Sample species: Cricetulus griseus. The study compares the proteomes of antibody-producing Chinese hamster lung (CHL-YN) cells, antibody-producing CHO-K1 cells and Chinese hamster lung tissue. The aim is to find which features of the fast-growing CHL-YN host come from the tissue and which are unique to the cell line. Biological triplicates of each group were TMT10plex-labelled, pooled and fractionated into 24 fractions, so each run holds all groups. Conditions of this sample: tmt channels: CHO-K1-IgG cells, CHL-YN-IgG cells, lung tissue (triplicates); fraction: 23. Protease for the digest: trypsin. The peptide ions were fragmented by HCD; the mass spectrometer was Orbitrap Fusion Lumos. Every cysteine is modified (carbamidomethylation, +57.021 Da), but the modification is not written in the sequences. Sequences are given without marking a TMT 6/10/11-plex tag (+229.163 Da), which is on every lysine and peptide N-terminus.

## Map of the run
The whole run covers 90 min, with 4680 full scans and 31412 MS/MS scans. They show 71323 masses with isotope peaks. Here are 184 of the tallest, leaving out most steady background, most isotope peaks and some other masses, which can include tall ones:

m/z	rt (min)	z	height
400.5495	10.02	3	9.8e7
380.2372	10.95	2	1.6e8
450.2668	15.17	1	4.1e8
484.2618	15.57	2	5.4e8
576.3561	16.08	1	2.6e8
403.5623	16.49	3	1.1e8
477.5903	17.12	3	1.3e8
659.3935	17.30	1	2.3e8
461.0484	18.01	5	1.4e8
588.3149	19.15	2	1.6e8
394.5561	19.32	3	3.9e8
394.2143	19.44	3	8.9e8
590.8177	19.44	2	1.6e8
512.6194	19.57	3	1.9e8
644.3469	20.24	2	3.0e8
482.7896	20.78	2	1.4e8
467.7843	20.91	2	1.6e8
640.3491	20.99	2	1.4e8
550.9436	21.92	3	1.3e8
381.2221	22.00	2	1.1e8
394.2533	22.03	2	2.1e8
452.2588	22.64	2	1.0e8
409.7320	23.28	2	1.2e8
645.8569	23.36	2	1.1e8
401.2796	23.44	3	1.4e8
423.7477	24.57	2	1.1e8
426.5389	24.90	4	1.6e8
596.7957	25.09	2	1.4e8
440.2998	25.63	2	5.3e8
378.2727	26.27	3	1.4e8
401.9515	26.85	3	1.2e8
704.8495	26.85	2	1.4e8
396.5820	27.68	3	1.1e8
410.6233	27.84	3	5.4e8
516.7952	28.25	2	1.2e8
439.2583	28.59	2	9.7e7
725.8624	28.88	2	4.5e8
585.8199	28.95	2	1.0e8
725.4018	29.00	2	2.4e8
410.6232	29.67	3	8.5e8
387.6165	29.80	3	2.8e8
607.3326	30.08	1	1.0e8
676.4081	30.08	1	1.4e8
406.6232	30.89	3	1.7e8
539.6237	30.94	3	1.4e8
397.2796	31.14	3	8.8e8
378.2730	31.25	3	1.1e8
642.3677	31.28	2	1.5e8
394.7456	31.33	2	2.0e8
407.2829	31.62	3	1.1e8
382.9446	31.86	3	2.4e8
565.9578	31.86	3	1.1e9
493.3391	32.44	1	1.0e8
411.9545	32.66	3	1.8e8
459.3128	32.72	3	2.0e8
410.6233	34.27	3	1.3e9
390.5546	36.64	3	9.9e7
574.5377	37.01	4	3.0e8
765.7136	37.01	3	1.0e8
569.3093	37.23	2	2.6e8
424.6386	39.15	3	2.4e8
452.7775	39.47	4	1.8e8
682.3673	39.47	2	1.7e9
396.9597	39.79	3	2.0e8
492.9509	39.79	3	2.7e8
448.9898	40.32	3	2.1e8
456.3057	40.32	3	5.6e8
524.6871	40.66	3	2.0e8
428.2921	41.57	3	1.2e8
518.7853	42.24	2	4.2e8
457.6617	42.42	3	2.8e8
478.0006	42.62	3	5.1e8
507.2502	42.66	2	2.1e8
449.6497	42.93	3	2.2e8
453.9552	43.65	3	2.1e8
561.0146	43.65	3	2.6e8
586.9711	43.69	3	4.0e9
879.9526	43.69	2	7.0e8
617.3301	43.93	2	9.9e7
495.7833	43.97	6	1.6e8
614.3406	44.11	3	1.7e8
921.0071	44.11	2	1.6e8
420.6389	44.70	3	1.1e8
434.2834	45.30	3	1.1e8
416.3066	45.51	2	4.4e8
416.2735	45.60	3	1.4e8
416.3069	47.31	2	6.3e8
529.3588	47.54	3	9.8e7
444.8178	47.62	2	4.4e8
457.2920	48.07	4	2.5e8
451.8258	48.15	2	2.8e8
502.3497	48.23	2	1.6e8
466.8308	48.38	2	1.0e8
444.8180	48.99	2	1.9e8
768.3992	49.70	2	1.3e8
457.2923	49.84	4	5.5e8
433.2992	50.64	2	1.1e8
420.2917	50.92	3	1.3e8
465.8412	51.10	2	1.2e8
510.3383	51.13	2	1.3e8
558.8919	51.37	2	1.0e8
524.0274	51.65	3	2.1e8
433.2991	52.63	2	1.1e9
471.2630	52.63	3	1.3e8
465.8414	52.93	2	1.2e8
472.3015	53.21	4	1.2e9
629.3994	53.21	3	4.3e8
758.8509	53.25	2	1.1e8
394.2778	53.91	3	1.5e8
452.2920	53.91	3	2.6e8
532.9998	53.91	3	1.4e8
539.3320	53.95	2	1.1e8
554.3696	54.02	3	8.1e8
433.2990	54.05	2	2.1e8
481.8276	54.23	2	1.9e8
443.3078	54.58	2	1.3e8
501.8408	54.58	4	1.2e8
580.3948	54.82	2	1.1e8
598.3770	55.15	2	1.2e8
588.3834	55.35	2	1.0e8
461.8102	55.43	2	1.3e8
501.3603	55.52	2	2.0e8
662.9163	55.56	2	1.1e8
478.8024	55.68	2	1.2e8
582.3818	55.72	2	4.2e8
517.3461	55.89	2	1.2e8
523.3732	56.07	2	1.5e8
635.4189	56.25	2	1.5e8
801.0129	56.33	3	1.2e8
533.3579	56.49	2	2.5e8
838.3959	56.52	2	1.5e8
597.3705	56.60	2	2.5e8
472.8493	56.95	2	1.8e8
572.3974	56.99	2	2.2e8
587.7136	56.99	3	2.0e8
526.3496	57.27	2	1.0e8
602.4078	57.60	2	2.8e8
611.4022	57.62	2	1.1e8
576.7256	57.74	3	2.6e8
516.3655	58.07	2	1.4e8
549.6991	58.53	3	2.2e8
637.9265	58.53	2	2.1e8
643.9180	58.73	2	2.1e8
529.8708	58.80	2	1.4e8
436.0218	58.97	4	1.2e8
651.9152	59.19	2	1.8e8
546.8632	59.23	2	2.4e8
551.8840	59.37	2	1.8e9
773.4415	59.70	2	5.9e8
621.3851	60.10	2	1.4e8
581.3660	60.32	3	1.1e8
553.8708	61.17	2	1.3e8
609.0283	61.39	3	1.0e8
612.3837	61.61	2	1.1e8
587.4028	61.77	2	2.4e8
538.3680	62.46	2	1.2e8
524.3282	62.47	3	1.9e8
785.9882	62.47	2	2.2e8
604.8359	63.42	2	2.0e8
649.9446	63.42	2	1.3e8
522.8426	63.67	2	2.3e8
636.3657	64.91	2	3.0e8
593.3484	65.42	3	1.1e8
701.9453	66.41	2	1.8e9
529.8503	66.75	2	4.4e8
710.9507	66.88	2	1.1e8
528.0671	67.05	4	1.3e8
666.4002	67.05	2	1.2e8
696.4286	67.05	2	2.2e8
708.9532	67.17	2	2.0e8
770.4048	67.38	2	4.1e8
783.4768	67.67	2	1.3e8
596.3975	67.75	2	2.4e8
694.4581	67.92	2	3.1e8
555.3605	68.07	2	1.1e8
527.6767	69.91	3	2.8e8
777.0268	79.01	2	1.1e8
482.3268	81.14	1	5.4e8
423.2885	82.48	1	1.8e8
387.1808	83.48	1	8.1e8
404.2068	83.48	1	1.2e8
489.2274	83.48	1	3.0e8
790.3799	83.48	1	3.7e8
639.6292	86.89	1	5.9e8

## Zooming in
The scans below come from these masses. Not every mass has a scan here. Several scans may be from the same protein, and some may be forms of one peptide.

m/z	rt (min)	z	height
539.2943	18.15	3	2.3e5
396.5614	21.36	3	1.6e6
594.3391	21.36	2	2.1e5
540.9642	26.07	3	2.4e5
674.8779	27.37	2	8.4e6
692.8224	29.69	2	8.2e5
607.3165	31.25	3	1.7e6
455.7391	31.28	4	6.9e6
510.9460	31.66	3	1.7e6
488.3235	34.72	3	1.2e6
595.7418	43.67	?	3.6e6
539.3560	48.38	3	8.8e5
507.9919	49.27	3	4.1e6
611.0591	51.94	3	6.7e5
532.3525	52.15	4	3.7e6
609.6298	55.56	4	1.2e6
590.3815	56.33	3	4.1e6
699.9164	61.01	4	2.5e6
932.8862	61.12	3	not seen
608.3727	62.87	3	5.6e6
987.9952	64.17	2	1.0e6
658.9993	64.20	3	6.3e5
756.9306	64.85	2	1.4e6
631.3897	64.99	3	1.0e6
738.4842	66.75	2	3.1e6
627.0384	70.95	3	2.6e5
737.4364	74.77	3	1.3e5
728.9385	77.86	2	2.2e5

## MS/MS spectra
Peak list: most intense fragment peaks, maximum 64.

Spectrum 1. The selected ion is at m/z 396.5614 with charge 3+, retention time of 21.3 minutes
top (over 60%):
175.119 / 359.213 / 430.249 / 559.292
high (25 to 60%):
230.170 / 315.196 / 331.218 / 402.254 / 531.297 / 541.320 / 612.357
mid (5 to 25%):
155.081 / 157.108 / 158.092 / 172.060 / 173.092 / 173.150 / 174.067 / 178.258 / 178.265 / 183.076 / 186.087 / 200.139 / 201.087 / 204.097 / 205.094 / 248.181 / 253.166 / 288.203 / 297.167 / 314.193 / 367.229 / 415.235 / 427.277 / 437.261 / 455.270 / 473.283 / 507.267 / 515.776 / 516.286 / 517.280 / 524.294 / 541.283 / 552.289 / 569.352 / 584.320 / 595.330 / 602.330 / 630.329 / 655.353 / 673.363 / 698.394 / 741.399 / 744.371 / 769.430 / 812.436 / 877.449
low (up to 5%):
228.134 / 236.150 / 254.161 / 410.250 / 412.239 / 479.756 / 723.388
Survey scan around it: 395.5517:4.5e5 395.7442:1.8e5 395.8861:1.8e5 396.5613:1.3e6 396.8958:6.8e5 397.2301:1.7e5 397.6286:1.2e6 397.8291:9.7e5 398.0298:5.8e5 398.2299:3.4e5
Leading candidate: EAEANLRR, probability 0.99
Fragment annotation: 175.119 -> y1, 331.218 -> y2, 315.196 -> y5²⁺, 415.235 -> y7²⁺, 359.213 -> b1, 430.249 -> b2, 559.292 -> b3, 630.329 -> b4, 744.371 -> b5, 157.108 -> y1-H2O, 158.092 -> y1-NH3, 314.193 -> y2-NH3, 427.277 -> y3-NH3, 541.320 -> y4-NH3, 612.357 -> y5-NH3, 741.399 -> y6-NH3, 812.436 -> y7-NH3, 412.239 -> b2-H2O, 541.283 -> b3-H2O, 402.254 -> a2, 531.297 -> a3, 602.330 -> a4, 173.092 -> internal AE-CO, 183.076 -> internal AE-H2O, 186.087 -> internal AN, 200.139 -> internal NL-CO, 201.087 -> internal AE, 228.134 -> internal NL, 455.270 -> internal ANLR, 230.170 -> tag ion

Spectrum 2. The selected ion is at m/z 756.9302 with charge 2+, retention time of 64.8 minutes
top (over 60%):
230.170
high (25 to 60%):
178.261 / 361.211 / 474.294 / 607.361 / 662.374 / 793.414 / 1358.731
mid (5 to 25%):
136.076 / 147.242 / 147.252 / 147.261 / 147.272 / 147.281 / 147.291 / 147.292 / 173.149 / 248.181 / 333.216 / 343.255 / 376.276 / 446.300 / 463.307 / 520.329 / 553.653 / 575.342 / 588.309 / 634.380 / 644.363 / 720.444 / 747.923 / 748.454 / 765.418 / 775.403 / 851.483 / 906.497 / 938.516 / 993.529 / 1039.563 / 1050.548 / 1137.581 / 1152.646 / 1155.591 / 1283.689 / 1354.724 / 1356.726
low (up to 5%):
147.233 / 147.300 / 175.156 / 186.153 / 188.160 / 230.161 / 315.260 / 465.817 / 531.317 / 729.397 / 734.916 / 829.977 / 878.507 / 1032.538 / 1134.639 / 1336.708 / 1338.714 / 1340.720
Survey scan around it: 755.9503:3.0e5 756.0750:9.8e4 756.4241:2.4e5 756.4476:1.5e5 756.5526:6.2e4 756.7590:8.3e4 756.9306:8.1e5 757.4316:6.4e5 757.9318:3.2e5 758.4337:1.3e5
Leading candidate: MLTSMLSGSK, probability 0.99
Fragment annotation: 376.276 -> y1, 463.307 -> y2, 520.329 -> y3, 607.361 -> y4, 720.444 -> y5, 851.483 -> y6, 938.516 -> y7, 1039.563 -> y8, 1152.646 -> y9, 361.211 -> b1, 474.294 -> b2, 575.342 -> b3, 662.374 -> b4, 793.414 -> b5, 906.497 -> b6, 993.529 -> b7, 1050.548 -> b8, 1137.581 -> b9, 1134.639 -> y9-H2O, 644.363 -> b4-H2O, 775.403 -> b5-H2O, 1032.538 -> b8-H2O, 333.216 -> a1, 446.300 -> a2, 634.380 -> a4, 765.418 -> a5, 878.507 -> a6, 747.923 -> p-H2O²⁺, 230.170 -> tag ion

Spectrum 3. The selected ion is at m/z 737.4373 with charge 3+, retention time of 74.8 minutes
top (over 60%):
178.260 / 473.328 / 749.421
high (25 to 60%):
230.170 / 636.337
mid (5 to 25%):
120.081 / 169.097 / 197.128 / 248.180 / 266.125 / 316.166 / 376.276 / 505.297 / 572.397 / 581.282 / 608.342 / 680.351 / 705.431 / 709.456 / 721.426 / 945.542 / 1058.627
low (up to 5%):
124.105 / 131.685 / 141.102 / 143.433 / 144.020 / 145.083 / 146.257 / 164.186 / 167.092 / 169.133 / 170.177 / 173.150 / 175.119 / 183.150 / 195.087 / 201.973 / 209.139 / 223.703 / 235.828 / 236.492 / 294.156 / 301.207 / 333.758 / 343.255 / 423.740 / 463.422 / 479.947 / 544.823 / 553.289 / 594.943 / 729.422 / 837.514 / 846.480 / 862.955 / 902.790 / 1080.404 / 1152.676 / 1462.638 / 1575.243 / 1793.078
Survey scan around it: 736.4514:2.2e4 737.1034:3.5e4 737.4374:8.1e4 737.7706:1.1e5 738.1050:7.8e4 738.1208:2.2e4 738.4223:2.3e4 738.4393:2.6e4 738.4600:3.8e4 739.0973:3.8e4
Leading candidate: AFGMIPVLPAFAGHVPK, probability 0.99
Fragment annotation: 376.276 -> y1, 473.328 -> y2, 572.397 -> y3, 709.456 -> y4, 837.514 -> y6, 1152.676 -> y9, 301.207 -> b1, 505.297 -> b3, 636.337 -> b4, 749.421 -> b5, 846.480 -> b6, 945.542 -> b7, 1058.627 -> b8, 608.342 -> a4, 721.426 -> a5, 141.102 -> internal PA-CO, 167.092 -> internal GH-CO, 169.097 -> internal PA, 169.133 -> internal PV-CO, 195.087 -> internal GH, 197.128 -> internal PV, 266.125 -> internal AGH, 294.156 -> internal GHV, 316.166 -> internal PAF, 581.282 -> internal PAFAGH, 120.081 -> Imm-F, 230.170 -> tag ion

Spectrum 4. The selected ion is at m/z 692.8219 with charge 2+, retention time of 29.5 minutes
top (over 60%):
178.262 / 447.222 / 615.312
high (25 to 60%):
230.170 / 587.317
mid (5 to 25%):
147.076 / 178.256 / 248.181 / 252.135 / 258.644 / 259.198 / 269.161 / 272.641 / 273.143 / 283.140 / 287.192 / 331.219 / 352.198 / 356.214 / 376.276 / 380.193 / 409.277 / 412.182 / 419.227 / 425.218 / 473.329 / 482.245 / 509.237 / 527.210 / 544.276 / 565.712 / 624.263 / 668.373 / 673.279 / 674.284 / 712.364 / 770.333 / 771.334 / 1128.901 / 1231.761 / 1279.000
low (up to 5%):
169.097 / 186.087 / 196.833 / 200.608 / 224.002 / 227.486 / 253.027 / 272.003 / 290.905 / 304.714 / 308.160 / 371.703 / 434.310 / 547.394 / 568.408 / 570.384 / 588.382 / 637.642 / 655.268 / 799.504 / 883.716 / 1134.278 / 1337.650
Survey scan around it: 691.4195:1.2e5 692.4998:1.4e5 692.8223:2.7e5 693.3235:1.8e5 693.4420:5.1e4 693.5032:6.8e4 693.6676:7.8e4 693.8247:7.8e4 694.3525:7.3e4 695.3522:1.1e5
Leading candidate: GCPAPPGQEDGA, probability 0.99
Fragment annotation: 147.076 -> y2, 673.279 -> y7, 770.333 -> y8, 287.192 -> b1, 447.222 -> b2, 544.276 -> b3, 615.312 -> b4, 712.364 -> b5, 655.268 -> y7-H2O, 259.198 -> a1, 419.227 -> a2, 587.317 -> a4, 252.135 -> internal PPG, 283.140 -> internal PGQ, 380.193 -> internal PPGQ, 412.182 -> internal PGQE, 509.237 -> internal PPGQE, 527.210 -> internal PGQED, 624.263 -> internal PPGQED, 230.170 -> tag ion

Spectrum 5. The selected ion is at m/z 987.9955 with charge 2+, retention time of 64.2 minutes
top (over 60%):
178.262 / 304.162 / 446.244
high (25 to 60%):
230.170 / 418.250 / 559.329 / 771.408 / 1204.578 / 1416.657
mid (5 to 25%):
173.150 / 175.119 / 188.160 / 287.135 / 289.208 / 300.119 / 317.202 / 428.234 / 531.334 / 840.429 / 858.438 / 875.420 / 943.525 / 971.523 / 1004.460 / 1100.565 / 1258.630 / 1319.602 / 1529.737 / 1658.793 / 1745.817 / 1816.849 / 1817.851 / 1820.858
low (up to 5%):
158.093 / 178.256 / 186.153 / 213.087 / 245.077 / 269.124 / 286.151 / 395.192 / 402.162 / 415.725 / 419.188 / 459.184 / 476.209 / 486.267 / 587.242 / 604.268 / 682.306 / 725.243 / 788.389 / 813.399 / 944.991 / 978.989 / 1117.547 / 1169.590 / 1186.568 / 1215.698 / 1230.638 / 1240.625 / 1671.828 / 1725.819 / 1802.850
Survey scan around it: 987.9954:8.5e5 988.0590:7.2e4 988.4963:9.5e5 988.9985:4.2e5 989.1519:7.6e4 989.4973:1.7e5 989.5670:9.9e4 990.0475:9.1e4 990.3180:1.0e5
Leading candidate: SELPDSIESALQGDER, probability 0.99
Fragment annotation: 175.119 -> y1, 304.162 -> y2, 419.188 -> y3, 476.209 -> y4, 604.268 -> y5, 788.389 -> y7, 875.420 -> y8, 1004.460 -> y9, 1117.547 -> y10, 1204.578 -> y11, 1319.602 -> y12, 1416.657 -> y13, 1529.737 -> y14, 1658.793 -> y15, 317.202 -> b1, 446.244 -> b2, 559.329 -> b3, 771.408 -> b5, 858.438 -> b6, 971.523 -> b7, 1100.565 -> b8, 1258.630 -> b10, 1671.828 -> b14, 158.093 -> y1-NH3, 286.151 -> y2-H2O, 287.135 -> y2-NH3, 402.162 -> y3-NH3, 459.184 -> y4-NH3, 587.242 -> y5-NH3, 1186.568 -> y11-H2O, 428.234 -> b2-H2O, 840.429 -> b6-H2O, 1169.590 -> b9-H2O, 1240.625 -> b10-H2O, 289.208 -> a1, 418.250 -> a2, 531.334 -> a3, 943.525 -> a7, 1230.638 -> a10, 978.989 -> p-H2O²⁺, 213.087 -> internal PD, 245.077 -> internal DE, 300.119 -> internal PDS, 230.170 -> tag ion

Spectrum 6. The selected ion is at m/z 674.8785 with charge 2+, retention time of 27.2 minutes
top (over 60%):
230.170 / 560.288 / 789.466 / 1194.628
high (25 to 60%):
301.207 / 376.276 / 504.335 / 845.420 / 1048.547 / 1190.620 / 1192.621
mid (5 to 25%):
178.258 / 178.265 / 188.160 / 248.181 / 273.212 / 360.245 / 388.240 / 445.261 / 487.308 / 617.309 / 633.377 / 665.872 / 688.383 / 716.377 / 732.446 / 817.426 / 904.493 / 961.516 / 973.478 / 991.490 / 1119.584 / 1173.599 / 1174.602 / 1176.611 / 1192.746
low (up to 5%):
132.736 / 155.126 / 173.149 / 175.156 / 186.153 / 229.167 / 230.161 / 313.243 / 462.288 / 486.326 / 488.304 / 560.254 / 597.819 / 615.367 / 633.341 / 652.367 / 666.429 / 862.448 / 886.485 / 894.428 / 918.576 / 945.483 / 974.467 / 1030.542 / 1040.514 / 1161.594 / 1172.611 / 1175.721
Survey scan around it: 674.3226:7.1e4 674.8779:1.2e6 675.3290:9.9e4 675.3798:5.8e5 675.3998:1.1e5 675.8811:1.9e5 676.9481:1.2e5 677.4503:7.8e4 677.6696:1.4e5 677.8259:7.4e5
Leading candidate: ASGDGVEQK, probability 0.99
Fragment annotation: 376.276 -> y1, 504.335 -> y2, 633.377 -> y3, 732.446 -> y4, 789.466 -> y5, 904.493 -> y6, 961.516 -> y7, 1048.547 -> y8, 301.207 -> b1, 388.240 -> b2, 445.261 -> b3, 560.288 -> b4, 617.309 -> b5, 716.377 -> b6, 845.420 -> b7, 973.478 -> b8, 486.326 -> y2-H2O, 487.308 -> y2-NH3, 615.367 -> y3-H2O, 886.485 -> y6-H2O, 1030.542 -> y8-H2O, 273.212 -> a1, 360.245 -> a2, 688.383 -> a6, 817.426 -> a7, 945.483 -> a8, 665.872 -> p-H2O²⁺, 230.170 -> tag ion

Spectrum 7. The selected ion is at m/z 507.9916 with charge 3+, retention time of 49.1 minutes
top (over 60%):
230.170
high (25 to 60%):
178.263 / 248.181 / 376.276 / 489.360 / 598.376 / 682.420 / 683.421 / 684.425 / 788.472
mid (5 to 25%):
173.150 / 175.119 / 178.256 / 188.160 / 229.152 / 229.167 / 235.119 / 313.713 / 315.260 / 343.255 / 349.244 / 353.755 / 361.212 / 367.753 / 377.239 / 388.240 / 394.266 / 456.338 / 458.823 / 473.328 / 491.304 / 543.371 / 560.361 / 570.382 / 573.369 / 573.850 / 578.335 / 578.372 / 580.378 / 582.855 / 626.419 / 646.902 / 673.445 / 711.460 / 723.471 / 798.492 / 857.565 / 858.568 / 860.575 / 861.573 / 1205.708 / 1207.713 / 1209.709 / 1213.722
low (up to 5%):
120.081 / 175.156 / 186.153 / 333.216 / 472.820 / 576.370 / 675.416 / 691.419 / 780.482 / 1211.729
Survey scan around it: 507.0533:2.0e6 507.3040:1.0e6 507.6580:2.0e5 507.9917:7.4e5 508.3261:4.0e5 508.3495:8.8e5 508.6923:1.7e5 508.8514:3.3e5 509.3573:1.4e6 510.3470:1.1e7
Leading candidate: FKPLSDK, probability 0.99
Fragment annotation: 376.276 -> y1, 491.304 -> y2, 578.335 -> y3, 691.419 -> y4, 788.472 -> y5, 573.369 -> y6²⁺, 377.239 -> b1, 367.753 -> b2²⁺, 472.820 -> b4²⁺, 573.850 -> b6²⁺, 349.244 -> a1, 120.081 -> Imm-F, 230.170 -> tag ion

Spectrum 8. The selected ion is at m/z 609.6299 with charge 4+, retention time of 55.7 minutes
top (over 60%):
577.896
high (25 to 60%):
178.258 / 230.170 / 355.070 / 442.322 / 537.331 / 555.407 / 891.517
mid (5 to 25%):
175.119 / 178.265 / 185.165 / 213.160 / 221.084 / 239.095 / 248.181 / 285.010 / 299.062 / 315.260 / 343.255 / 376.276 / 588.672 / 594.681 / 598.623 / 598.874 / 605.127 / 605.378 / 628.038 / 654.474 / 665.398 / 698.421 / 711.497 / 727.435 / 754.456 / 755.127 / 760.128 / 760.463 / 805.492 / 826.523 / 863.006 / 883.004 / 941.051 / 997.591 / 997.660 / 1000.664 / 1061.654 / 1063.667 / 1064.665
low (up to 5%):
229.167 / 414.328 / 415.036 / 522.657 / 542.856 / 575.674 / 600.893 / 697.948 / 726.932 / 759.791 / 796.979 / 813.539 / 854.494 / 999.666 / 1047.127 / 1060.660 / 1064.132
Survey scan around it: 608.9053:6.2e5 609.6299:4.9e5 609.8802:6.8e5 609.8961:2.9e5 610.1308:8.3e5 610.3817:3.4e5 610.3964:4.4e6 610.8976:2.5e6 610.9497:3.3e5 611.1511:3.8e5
Leading candidate: LVLVGDGGTGKTTFVKR, probability 0.99
Fragment annotation: 175.119 -> y1, 697.948 -> y8²⁺, 805.492 -> y11²⁺, 537.331 -> y11³⁺, 863.006 -> y12²⁺, 575.674 -> y12³⁺, 891.517 -> y13²⁺, 594.681 -> y13³⁺, 941.051 -> y14²⁺, 997.591 -> y15²⁺, 665.398 -> y15³⁺, 1047.127 -> y16²⁺, 698.421 -> y16³⁺, 343.255 -> b1, 442.322 -> b2, 555.407 -> b3, 654.474 -> b4, 711.497 -> b5, 826.523 -> b6, 796.979 -> y11-NH3²⁺, 854.494 -> y12-NH3²⁺, 883.004 -> y13-NH3²⁺, 315.260 -> a1, 414.328 -> a2, 605.127 -> p-H2O⁴⁺, 605.378 -> p-NH3⁴⁺, 185.165 -> internal VL-CO, 213.160 -> internal VL, 230.170 -> tag ion

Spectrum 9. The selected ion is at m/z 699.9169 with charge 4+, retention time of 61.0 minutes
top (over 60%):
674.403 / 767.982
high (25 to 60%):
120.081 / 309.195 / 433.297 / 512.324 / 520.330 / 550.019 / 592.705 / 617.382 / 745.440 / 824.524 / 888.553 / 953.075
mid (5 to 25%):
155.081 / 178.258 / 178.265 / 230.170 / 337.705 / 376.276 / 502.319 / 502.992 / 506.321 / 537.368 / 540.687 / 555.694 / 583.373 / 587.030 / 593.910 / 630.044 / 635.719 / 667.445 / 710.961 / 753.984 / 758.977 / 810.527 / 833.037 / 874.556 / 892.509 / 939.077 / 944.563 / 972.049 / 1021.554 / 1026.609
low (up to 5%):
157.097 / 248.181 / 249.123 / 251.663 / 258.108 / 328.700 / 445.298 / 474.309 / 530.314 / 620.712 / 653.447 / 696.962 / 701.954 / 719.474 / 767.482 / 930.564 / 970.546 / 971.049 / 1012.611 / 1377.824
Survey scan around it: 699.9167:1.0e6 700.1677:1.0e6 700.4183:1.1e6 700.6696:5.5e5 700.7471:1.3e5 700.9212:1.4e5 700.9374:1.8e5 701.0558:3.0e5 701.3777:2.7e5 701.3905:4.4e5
Leading candidate: KKELFSNLQEFAGPSGK, probability 0.99
Fragment annotation: 376.276 -> y1, 433.297 -> y2, 520.330 -> y3, 617.382 -> y4, 309.195 -> y4²⁺, 674.403 -> y5, 337.705 -> y5²⁺, 745.440 -> y6, 892.509 -> y7, 1021.554 -> y8, 537.368 -> b3²⁺, 593.910 -> b4²⁺, 667.445 -> b5²⁺, 445.298 -> b5³⁺, 710.961 -> b6²⁺, 474.309 -> b6³⁺, 767.982 -> b7²⁺, 512.324 -> b7³⁺, 824.524 -> b8²⁺, 550.019 -> b8³⁺, 888.553 -> b9²⁺, 592.705 -> b9³⁺, 953.075 -> b10²⁺, 635.719 -> b10³⁺, 1026.609 -> b11²⁺, 502.319 -> y3-H2O, 251.663 -> y3-H2O²⁺, 328.700 -> y5-H2O²⁺, 701.954 -> b6-H2O²⁺, 758.977 -> b7-H2O²⁺, 944.563 -> b10-NH3²⁺, 155.081 -> internal GP, 258.108 -> internal QE, 120.081 -> Imm-F, 230.170 -> tag ion

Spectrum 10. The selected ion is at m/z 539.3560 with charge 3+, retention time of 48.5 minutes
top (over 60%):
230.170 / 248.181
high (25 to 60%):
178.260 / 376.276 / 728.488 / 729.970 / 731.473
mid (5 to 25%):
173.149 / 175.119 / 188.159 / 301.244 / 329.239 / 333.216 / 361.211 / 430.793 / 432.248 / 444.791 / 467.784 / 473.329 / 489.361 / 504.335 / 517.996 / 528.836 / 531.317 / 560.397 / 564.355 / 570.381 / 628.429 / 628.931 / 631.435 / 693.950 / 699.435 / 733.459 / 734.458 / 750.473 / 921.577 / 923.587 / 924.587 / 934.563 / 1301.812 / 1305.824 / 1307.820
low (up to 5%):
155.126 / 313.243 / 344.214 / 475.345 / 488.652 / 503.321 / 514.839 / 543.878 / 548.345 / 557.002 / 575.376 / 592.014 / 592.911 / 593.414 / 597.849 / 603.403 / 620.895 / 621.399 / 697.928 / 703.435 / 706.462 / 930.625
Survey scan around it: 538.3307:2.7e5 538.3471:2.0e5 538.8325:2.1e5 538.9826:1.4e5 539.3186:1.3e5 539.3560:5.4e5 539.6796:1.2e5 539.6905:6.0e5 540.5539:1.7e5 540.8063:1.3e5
Leading candidate: MAVKPAALK, probability 0.99
Fragment annotation: 376.276 -> y1, 489.361 -> y2, 560.397 -> y3, 631.435 -> y4, 728.488 -> y5, 592.911 -> y7²⁺, 628.429 -> y8²⁺, 361.211 -> b1, 432.248 -> b2, 531.317 -> b3, 444.791 -> b4²⁺, 528.836 -> b6²⁺, 564.355 -> b7²⁺, 620.895 -> b8²⁺, 333.216 -> a1, 503.321 -> a3, 230.170 -> tag ion, 593.414 -> y7²⁺ iso1, 621.399 -> b8²⁺ iso1, 628.931 -> y8²⁺ iso1

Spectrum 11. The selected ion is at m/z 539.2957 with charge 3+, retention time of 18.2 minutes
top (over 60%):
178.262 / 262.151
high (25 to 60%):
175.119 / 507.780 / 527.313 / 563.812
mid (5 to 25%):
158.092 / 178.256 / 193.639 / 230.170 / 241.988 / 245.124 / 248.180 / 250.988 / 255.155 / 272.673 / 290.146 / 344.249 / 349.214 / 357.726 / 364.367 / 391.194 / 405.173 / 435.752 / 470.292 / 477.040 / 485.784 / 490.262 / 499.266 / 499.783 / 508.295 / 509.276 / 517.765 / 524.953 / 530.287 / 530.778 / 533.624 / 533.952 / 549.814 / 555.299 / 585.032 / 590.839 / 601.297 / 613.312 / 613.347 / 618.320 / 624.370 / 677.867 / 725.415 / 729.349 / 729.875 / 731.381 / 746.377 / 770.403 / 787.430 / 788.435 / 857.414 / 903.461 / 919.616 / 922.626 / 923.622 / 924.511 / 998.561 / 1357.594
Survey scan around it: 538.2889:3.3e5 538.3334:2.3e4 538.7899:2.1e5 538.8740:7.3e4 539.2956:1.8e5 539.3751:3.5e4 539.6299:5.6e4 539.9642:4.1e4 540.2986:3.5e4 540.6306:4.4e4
Leading candidate: RTGPTQQQVESR, probability 0.99
Fragment annotation: 175.119 -> y1, 262.151 -> y2, 391.194 -> y3, 490.262 -> y4, 618.320 -> y5, 746.377 -> y6, 193.639 -> b1²⁺, 272.673 -> b3²⁺, 435.752 -> b6²⁺, 998.561 -> b7, 499.783 -> b7²⁺, 563.812 -> b8²⁺, 613.347 -> b9²⁺, 677.867 -> b10²⁺, 158.092 -> y1-NH3, 245.124 -> y2-NH3, 601.297 -> y5-NH3, 729.349 -> y6-NH3, 857.414 -> y7-NH3, 470.292 -> b2-NH3, 527.313 -> b3-NH3, 624.370 -> b4-NH3, 725.415 -> b5-NH3, 555.299 -> b8-NH3²⁺, 533.624 -> p-NH3³⁺, 230.170 -> tag ion

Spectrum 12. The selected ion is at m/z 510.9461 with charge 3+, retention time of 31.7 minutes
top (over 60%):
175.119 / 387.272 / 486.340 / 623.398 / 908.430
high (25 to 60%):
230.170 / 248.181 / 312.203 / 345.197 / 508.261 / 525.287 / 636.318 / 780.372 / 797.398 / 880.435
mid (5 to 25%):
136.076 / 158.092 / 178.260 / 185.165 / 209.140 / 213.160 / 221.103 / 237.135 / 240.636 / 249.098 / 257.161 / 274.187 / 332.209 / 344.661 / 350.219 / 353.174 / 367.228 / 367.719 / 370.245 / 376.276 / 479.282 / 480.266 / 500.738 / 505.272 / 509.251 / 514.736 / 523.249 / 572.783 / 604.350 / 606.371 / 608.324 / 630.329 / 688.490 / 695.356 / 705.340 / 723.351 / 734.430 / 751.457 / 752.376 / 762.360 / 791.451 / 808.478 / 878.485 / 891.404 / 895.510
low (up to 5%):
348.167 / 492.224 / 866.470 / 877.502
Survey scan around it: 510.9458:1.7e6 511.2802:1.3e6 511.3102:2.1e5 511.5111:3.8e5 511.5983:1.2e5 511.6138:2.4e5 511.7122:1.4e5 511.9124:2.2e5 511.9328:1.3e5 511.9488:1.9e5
Leading candidate: DYQSGQHVIVR, probability 0.99
Fragment annotation: 175.119 -> y1, 274.187 -> y2, 387.272 -> y3, 486.340 -> y4, 623.398 -> y5, 312.203 -> y5²⁺, 751.457 -> y6, 808.478 -> y7, 895.510 -> y8, 345.197 -> b1, 508.261 -> b2, 636.318 -> b3, 723.351 -> b4, 780.372 -> b5, 908.430 -> b6, 523.249 -> b7²⁺, 572.783 -> b8²⁺, 158.092 -> y1-NH3, 257.161 -> y2-NH3, 370.245 -> y3-NH3, 606.371 -> y5-NH3, 734.430 -> y6-NH3, 367.719 -> y6-NH3²⁺, 791.451 -> y7-NH3, 877.502 -> y8-H2O, 878.485 -> y8-NH3, 705.340 -> b4-H2O, 762.360 -> b5-H2O, 891.404 -> b6-NH3, 514.736 -> b7-NH3²⁺, 480.266 -> a2, 608.324 -> a3, 695.356 -> a4, 752.376 -> a5, 880.435 -> a6, 505.272 -> p-NH3³⁺, 185.165 -> internal VI-CO, 209.140 -> internal HV-CO, 213.160 -> internal VI, 237.135 -> internal HV, 350.219 -> internal HVI, 136.076 -> Imm-Y, 230.170 -> tag ion

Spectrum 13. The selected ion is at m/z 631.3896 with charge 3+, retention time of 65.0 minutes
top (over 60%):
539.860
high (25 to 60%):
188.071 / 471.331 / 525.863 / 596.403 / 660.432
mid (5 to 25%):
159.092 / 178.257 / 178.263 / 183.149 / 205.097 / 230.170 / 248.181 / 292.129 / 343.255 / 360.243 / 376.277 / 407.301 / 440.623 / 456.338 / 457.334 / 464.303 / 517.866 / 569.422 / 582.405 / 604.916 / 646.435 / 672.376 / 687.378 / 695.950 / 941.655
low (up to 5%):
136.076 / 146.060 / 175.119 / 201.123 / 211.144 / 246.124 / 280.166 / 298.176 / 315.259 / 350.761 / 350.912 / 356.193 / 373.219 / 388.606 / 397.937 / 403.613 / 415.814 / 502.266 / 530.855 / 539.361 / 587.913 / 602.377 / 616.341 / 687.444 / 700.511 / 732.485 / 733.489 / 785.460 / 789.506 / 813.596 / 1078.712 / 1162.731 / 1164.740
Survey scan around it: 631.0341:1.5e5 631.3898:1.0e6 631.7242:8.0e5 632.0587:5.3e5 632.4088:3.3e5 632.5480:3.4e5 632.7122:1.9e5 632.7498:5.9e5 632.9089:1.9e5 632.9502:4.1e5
Leading candidate: LKLQHIQAPLSW, probability 0.99
Fragment annotation: 205.097 -> y1, 292.129 -> y2, 502.266 -> y4, 343.255 -> b1, 700.511 -> b2, 350.761 -> b2²⁺, 813.596 -> b3, 407.301 -> b3²⁺, 941.655 -> b4, 471.331 -> b4²⁺, 1078.712 -> b5, 539.860 -> b5²⁺, 596.403 -> b6²⁺, 660.432 -> b7²⁺, 695.950 -> b8²⁺, 530.855 -> b5-H2O²⁺, 315.259 -> a1, 183.149 -> internal PL-CO, 201.123 -> internal LS, 211.144 -> internal PL, 280.166 -> internal PLS-H2O, 298.176 -> internal PLS, 159.092 -> Imm-W, 230.170 -> tag ion

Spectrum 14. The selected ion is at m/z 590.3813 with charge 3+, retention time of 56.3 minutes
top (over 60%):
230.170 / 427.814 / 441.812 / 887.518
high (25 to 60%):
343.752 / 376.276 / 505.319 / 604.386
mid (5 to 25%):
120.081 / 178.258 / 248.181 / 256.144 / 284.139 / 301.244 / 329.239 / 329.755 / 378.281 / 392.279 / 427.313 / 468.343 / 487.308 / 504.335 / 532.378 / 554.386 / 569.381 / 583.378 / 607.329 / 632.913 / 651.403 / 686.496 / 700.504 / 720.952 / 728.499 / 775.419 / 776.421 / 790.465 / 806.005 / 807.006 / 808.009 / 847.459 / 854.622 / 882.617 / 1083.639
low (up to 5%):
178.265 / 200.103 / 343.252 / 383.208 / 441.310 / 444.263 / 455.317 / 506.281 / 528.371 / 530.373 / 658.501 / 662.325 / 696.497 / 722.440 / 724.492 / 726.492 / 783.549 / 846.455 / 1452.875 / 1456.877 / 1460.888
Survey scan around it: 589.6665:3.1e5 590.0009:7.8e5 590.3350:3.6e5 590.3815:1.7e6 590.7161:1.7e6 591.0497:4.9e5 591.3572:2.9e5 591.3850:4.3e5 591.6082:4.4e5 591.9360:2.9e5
Leading candidate: VKPVPWVEK, probability 0.99
Fragment annotation: 376.276 -> y1, 505.319 -> y2, 604.386 -> y3, 790.465 -> y4, 887.518 -> y5, 444.263 -> y5²⁺, 1083.639 -> y7, 720.952 -> y8²⁺, 329.239 -> b1, 686.496 -> b2, 343.752 -> b2²⁺, 783.549 -> b3, 392.279 -> b3²⁺, 882.617 -> b4, 441.812 -> b4²⁺, 583.378 -> b6²⁺, 632.913 -> b7²⁺, 487.308 -> y2-H2O, 301.244 -> a1, 658.501 -> a2, 854.622 -> a4, 256.144 -> internal PW-CO, 284.139 -> internal PW, 383.208 -> internal VPW, 455.317 -> internal KP, 554.386 -> internal KPV, 230.170 -> tag ion
Probable second peptide in the scan: EFTPAAQAAFQK (3+), giving 504.335 -> y2, 506.281 -> b2, 607.329 -> b3, 651.403 -> y3, 722.440 -> y4, 775.419 -> b5, 846.455 -> b6

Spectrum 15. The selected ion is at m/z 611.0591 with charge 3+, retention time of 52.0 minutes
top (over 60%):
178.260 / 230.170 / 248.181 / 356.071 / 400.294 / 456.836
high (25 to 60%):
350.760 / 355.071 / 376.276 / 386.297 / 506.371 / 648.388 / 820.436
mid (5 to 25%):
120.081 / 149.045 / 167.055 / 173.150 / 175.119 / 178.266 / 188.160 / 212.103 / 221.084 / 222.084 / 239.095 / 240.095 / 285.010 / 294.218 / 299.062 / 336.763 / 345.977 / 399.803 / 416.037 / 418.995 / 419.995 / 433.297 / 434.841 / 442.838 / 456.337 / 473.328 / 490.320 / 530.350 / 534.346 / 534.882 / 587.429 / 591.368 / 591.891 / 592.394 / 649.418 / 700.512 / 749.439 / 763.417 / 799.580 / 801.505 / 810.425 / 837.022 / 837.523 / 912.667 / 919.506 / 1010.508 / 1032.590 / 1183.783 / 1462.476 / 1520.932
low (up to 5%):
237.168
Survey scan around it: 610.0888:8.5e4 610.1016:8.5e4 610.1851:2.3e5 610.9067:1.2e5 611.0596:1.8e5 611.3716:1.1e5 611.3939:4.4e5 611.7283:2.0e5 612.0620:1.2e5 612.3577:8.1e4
Leading candidate: KLVLVGDGGTGK, probability 0.99
Fragment annotation: 376.276 -> y1, 433.297 -> y2, 534.346 -> y3, 591.368 -> y4, 648.388 -> y5, 763.417 -> y6, 820.436 -> y7, 919.506 -> y8, 1032.590 -> y9, 587.429 -> b1, 294.218 -> b1²⁺, 700.512 -> b2, 350.760 -> b2²⁺, 799.580 -> b3, 400.294 -> b3²⁺, 912.667 -> b4, 456.836 -> b4²⁺, 506.371 -> b5²⁺, 534.882 -> b6²⁺, 1183.783 -> b7, 592.394 -> b7²⁺, 649.418 -> b9²⁺, 230.170 -> tag ion

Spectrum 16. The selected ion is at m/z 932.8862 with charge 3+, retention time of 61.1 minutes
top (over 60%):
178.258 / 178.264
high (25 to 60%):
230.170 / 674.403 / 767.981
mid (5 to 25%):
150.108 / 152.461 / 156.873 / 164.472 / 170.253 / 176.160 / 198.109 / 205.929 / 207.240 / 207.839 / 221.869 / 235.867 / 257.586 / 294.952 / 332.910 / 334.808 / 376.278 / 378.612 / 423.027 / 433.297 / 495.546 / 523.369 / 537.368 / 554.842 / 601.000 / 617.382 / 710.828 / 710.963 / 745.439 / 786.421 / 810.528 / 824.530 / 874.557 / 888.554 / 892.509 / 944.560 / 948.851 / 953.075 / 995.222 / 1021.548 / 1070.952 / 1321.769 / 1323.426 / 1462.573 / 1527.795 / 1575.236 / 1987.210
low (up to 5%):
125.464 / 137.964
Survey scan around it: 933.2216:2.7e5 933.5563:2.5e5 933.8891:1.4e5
Same neutral mass as scan 9, in a different charge state and at about the same time. Recurring here: scan 9's b10²⁺, y1, y2, y4, y5, y6, y7 and y8.
Leading candidate: KKELFSNLQEFAGPSGK, probability 0.99
Fragment annotation: 376.278 -> y1, 433.297 -> y2, 617.382 -> y4, 674.403 -> y5, 745.439 -> y6, 892.509 -> y7, 1021.548 -> y8, 537.368 -> b3²⁺, 710.963 -> b6²⁺, 767.981 -> b7²⁺, 824.530 -> b8²⁺, 888.554 -> b9²⁺, 953.075 -> b10²⁺, 944.560 -> b10-NH3²⁺, 230.170 -> tag ion

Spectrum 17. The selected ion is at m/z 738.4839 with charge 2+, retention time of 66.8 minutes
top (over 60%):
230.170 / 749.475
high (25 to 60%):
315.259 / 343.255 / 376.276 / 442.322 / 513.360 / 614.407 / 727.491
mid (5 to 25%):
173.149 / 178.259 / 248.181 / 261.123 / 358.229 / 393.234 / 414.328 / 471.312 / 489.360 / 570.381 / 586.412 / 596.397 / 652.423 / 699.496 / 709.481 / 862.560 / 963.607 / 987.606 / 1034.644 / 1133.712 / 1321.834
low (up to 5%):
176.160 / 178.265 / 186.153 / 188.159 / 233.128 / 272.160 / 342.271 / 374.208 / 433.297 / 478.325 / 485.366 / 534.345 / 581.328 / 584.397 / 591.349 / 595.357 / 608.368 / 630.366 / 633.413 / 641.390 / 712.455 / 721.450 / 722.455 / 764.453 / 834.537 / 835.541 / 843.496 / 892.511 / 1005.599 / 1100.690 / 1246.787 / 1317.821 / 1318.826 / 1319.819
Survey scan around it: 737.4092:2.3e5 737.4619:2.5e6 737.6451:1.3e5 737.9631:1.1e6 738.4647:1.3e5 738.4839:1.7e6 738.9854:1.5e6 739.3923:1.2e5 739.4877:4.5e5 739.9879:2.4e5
Leading candidate: IVATLPYIK, probability 0.99
Fragment annotation: 376.276 -> y1, 489.360 -> y2, 652.423 -> y3, 749.475 -> y4, 862.560 -> y5, 963.607 -> y6, 1034.644 -> y7, 1133.712 -> y8, 343.255 -> b1, 442.322 -> b2, 513.360 -> b3, 614.407 -> b4, 727.491 -> b5, 987.606 -> b7, 1100.690 -> b8, 596.397 -> b4-H2O, 709.481 -> b5-H2O, 315.259 -> a1, 414.328 -> a2, 485.366 -> a3, 586.412 -> a4, 699.496 -> a5, 233.128 -> internal PY-CO, 261.123 -> internal PY, 272.160 -> internal VAT, 374.208 -> internal LPY, 230.170 -> tag ion

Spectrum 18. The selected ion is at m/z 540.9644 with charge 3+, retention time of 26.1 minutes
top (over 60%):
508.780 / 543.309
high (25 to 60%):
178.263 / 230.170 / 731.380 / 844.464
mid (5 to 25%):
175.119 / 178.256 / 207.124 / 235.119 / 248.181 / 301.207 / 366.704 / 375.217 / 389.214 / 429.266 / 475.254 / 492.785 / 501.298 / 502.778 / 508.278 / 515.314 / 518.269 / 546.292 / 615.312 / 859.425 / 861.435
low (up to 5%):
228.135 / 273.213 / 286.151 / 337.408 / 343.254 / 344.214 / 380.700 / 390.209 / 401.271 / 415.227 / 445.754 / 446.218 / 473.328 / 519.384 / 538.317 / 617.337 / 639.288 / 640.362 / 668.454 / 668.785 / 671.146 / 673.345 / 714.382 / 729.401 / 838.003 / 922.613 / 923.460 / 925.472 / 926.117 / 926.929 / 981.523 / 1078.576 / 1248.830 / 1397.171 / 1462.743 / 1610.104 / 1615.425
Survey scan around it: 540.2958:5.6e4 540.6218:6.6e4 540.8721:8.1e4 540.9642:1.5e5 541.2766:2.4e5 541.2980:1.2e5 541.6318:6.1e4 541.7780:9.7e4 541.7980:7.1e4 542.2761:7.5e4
Leading candidate: AQNPHLNVQSQR, probability 0.99
Fragment annotation: 175.119 -> y1, 390.209 -> y3, 518.269 -> y4, 617.337 -> y5, 731.380 -> y6, 844.464 -> y7, 981.523 -> y8, 1078.576 -> y9, 301.207 -> b1, 429.266 -> b2, 543.309 -> b3, 640.362 -> b4, 389.214 -> b5²⁺, 445.754 -> b6²⁺, 502.778 -> b7²⁺, 286.151 -> y2-NH3, 380.700 -> b5-NH3²⁺, 273.213 -> a1, 401.271 -> a2, 515.314 -> a3, 230.170 -> tag ion

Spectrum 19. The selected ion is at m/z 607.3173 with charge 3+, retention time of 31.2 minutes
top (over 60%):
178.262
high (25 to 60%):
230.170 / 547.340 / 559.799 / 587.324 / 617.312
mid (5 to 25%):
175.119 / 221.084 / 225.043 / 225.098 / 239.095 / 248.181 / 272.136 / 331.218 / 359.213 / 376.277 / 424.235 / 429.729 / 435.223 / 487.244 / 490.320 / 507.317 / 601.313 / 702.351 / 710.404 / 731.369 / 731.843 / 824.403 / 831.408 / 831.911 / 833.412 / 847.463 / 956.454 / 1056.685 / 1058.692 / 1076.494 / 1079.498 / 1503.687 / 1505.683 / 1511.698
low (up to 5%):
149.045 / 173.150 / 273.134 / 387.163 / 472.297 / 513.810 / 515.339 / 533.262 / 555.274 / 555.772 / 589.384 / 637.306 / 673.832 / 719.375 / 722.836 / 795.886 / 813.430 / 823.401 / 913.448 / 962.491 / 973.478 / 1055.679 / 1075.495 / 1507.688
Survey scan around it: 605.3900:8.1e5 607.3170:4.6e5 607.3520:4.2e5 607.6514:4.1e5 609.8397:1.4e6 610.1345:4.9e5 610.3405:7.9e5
Leading candidate: ELDDRDHYGNK, probability 0.99
Fragment annotation: 376.277 -> y1, 490.320 -> y2, 547.340 -> y3, 710.404 -> y4, 847.463 -> y5, 424.235 -> y5²⁺, 962.491 -> y6, 559.799 -> y7²⁺, 617.312 -> y8²⁺, 731.369 -> y10²⁺, 359.213 -> b1, 472.297 -> b2, 587.324 -> b3, 702.351 -> b4, 429.729 -> b5²⁺, 973.478 -> b6, 487.244 -> b6²⁺, 555.772 -> b7²⁺, 637.306 -> b8²⁺, 722.836 -> b10²⁺, 956.454 -> b6-NH3, 331.218 -> a1, 601.313 -> p-H2O³⁺, 272.136 -> internal DR, 387.163 -> internal DDR, 230.170 -> tag ion

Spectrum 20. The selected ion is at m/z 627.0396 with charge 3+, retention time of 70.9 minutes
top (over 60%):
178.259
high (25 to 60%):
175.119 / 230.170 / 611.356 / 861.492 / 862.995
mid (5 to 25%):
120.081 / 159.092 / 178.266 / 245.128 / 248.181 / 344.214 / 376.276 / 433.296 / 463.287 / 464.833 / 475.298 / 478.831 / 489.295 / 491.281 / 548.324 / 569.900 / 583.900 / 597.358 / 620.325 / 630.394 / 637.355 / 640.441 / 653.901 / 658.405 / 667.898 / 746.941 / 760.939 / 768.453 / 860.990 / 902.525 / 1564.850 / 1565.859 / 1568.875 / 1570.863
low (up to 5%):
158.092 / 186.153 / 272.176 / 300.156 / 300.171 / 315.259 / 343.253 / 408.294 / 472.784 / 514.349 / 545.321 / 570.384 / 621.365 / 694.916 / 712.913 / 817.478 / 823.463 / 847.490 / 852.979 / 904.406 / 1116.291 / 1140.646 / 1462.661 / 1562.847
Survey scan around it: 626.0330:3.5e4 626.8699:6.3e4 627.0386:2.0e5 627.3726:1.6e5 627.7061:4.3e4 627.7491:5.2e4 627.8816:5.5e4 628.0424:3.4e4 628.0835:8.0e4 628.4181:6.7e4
Leading candidate: NFEKPFLWLAR, probability 0.99
Fragment annotation: 175.119 -> y1, 545.321 -> y4, 658.405 -> y5, 902.525 -> y7, 630.394 -> y8²⁺, 694.916 -> y9²⁺, 768.453 -> y10²⁺, 344.214 -> b1, 491.281 -> b2, 620.325 -> b3, 489.295 -> b4²⁺, 611.356 -> b6²⁺, 667.898 -> b7²⁺, 760.939 -> b8²⁺, 817.478 -> b9²⁺, 158.092 -> y1-NH3, 463.287 -> a2, 621.365 -> p-NH3³⁺, 120.081 -> Imm-F, 159.092 -> Imm-W, 230.170 -> tag ion

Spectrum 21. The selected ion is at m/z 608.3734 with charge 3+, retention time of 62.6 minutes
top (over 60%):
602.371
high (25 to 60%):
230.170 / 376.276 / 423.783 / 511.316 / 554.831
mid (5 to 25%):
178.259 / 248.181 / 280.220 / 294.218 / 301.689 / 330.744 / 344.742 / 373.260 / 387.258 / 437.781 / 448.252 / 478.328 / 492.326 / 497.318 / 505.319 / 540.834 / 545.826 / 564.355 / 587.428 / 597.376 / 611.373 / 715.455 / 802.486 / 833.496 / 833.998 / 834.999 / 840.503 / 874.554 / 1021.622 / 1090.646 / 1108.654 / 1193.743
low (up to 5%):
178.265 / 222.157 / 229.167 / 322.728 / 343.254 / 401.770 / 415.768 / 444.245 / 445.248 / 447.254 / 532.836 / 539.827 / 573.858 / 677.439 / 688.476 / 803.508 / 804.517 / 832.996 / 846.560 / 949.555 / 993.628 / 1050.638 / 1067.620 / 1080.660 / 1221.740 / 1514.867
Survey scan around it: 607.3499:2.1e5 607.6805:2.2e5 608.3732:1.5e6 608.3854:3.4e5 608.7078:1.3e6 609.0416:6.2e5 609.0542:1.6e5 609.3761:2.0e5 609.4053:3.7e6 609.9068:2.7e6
Leading candidate: KTWFSIPEK, probability 0.99
Fragment annotation: 376.276 -> y1, 505.319 -> y2, 602.371 -> y3, 301.689 -> y3²⁺, 715.455 -> y4, 802.486 -> y5, 949.555 -> y6, 587.428 -> b1, 294.218 -> b1²⁺, 688.476 -> b2, 344.742 -> b2²⁺, 874.554 -> b3, 437.781 -> b3²⁺, 1021.622 -> b4, 511.316 -> b4²⁺, 1108.654 -> b5, 554.831 -> b5²⁺, 1221.740 -> b6, 611.373 -> b6²⁺, 1090.646 -> b5-H2O, 545.826 -> b5-H2O²⁺, 846.560 -> a3, 993.628 -> a4, 1080.660 -> a5, 1193.743 -> a6, 445.248 -> internal FSIP, 230.170 -> tag ion

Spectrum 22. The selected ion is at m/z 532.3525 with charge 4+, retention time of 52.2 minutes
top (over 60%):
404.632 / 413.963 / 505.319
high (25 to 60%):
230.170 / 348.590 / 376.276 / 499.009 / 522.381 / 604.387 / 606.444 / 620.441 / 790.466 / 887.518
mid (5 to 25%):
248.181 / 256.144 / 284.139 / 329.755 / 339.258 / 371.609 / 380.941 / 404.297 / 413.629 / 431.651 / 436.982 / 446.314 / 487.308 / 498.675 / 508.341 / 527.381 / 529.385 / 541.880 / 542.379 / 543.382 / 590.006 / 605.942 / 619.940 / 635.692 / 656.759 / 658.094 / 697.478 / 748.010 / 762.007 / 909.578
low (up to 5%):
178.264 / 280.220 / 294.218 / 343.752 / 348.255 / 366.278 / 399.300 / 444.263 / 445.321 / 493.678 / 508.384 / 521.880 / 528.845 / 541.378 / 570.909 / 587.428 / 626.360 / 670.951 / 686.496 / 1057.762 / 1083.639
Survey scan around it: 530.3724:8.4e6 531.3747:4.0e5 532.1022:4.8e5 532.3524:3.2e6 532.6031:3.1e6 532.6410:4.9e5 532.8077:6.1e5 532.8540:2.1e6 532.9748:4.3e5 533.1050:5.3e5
Relative to scan 14, the neutral mass is about 357.26 Da heavier. Recurring here: scan 14's y1, y2, y3, y4, y5, y5²⁺ and y7. Shifted by that mass, divided by the ion's charge: that scan's b1 to 686.496 (b2 here), b2²⁺ to 522.381 (b3²⁺ here), b3²⁺ to 570.909 (b4²⁺ here), b4²⁺ to 620.441 (b5²⁺ here), b6²⁺ to 762.007 (b7²⁺ here).
Leading candidate: KVKPVPWVEK, probability 0.99
Fragment annotation: 376.276 -> y1, 505.319 -> y2, 604.387 -> y3, 790.466 -> y4, 887.518 -> y5, 444.263 -> y5²⁺, 1083.639 -> y7, 587.428 -> b1, 294.218 -> b1²⁺, 686.496 -> b2, 343.752 -> b2²⁺, 522.381 -> b3²⁺, 348.590 -> b3³⁺, 570.909 -> b4²⁺, 380.941 -> b4³⁺, 620.441 -> b5²⁺, 413.963 -> b5³⁺, 446.314 -> b6³⁺, 762.007 -> b7²⁺, 508.341 -> b7³⁺, 487.308 -> y2-H2O, 256.144 -> internal PW-CO, 284.139 -> internal PW, 230.170 -> tag ion

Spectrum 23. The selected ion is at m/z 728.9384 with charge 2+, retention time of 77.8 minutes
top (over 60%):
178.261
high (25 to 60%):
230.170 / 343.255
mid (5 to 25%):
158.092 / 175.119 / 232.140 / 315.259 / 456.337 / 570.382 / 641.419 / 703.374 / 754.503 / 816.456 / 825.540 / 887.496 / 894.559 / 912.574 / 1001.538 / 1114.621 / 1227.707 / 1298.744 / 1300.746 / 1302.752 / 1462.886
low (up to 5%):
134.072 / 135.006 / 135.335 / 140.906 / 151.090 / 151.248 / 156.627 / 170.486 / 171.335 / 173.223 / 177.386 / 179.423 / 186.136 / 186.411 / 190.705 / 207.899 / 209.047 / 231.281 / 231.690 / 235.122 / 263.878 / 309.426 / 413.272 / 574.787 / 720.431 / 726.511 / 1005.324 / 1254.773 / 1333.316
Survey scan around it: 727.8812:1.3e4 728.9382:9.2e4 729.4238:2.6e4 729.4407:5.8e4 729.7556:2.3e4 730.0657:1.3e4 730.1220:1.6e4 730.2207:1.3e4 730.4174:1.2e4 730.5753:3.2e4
Leading candidate: LINALASLAEGR, probability 0.99
Fragment annotation: 175.119 -> y1, 232.140 -> y2, 703.374 -> y7, 816.456 -> y8, 887.496 -> y9, 1001.538 -> y10, 1114.621 -> y11, 343.255 -> b1, 456.337 -> b2, 570.382 -> b3, 641.419 -> b4, 754.503 -> b5, 825.540 -> b6, 912.574 -> b7, 158.092 -> y1-NH3, 894.559 -> b7-H2O, 315.259 -> a1, 726.511 -> a5, 720.431 -> p-NH3²⁺, 230.170 -> tag ion

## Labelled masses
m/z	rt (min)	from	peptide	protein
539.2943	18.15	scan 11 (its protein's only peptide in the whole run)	RTGPTQQQVESR	Mcrip2 (rests on one peptide)
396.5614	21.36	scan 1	EAEANLRR	E3 ubiquitin-protein ligase (A0A8C2N3Y1)
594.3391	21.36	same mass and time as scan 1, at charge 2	EAEANLRR	E3 ubiquitin-protein ligase (A0A8C2N3Y1)
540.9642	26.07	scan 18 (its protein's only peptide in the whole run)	AQNPHLNVQSQR	Akap11 (rests on one peptide)
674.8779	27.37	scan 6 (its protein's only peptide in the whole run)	ASGDGVEQK	Smim26 (rests on one peptide)
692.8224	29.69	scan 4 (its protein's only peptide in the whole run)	GCPAPPGQEDGA	Axl (rests on one peptide)
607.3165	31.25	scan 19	ELDDRDHYGNK	Polr2b
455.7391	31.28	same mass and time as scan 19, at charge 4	ELDDRDHYGNK	Polr2b
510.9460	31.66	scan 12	DYQSGQHVIVR	NSF
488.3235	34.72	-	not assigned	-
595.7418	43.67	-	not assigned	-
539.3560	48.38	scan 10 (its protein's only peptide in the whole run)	MAVKPAALK	Cytochrome b5 reductase 4 (G3GTC5) (rests on one peptide)
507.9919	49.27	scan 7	FKPLSDK	Replication factor C subunit 4 (A0A061I5N6)
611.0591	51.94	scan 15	KLVLVGDGGTGK	Ran
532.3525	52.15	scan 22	KVKPVPWVEK	Replication factor C subunit 4 (A0A061I5N6)
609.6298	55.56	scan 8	LVLVGDGGTGKTTFVKR	Ran
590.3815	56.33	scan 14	VKPVPWVEK	Replication factor C subunit 4 (A0A061I5N6)
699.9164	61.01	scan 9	KKELFSNLQEFAGPSGK	Tmt1a
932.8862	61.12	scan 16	KKELFSNLQEFAGPSGK	Tmt1a
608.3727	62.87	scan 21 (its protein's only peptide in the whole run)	KTWFSIPEK	DHFR (rests on one peptide)
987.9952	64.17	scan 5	SELPDSIESALQGDER	E3 ubiquitin-protein ligase (A0A8C2N3Y1)
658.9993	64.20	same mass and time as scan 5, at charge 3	SELPDSIESALQGDER	E3 ubiquitin-protein ligase (A0A8C2N3Y1)
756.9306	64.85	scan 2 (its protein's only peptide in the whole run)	MLTSMLSGSK	Trub1 (rests on one peptide)
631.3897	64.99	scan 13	LKLQHIQAPLSW	Tmt1a
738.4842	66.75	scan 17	IVATLPYIK	Polr2b
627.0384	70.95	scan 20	NFEKPFLWLAR	Ran
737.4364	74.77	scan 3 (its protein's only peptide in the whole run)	AFGMIPVLPAFAGHVPK	Naglu (rests on one peptide)
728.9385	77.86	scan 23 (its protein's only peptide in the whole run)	LINALASLAEGR	Armc9 (rests on one peptide)

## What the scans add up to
- Scans 1 and 5: 2 peptides of E3 ubiquitin-protein ligase (A0A8C2N3Y1). These scans cover residues 300-315 and 1257-1264 of its 2613 residues.
- Scans 7, 14 and 22: 3 peptides of Replication factor C subunit 4 (H671_4g13170, A0A061I5N6). These scans cover residues 88-97 and 253-259 of its 418 residues.
- Scans 8, 15 and 20: 3 peptides of GTP-binding nuclear protein Ran (Ran, A0A8C2MF66). These scans cover residues 12-29 and 156-166 of its 216 residues.
- Scans 9, 13 and 16: 2 peptides of Methyltransferase-like protein 7A (Tmt1a, G3IFM4). These scans cover residues 55-71 and 220-231 of its 244 residues.
- Scans 17 and 19: 2 peptides of DNA-directed RNA polymerase subunit beta (Polr2b, A0A061IR03). These scans cover residues 256-264 and 381-391 of its 1174 residues.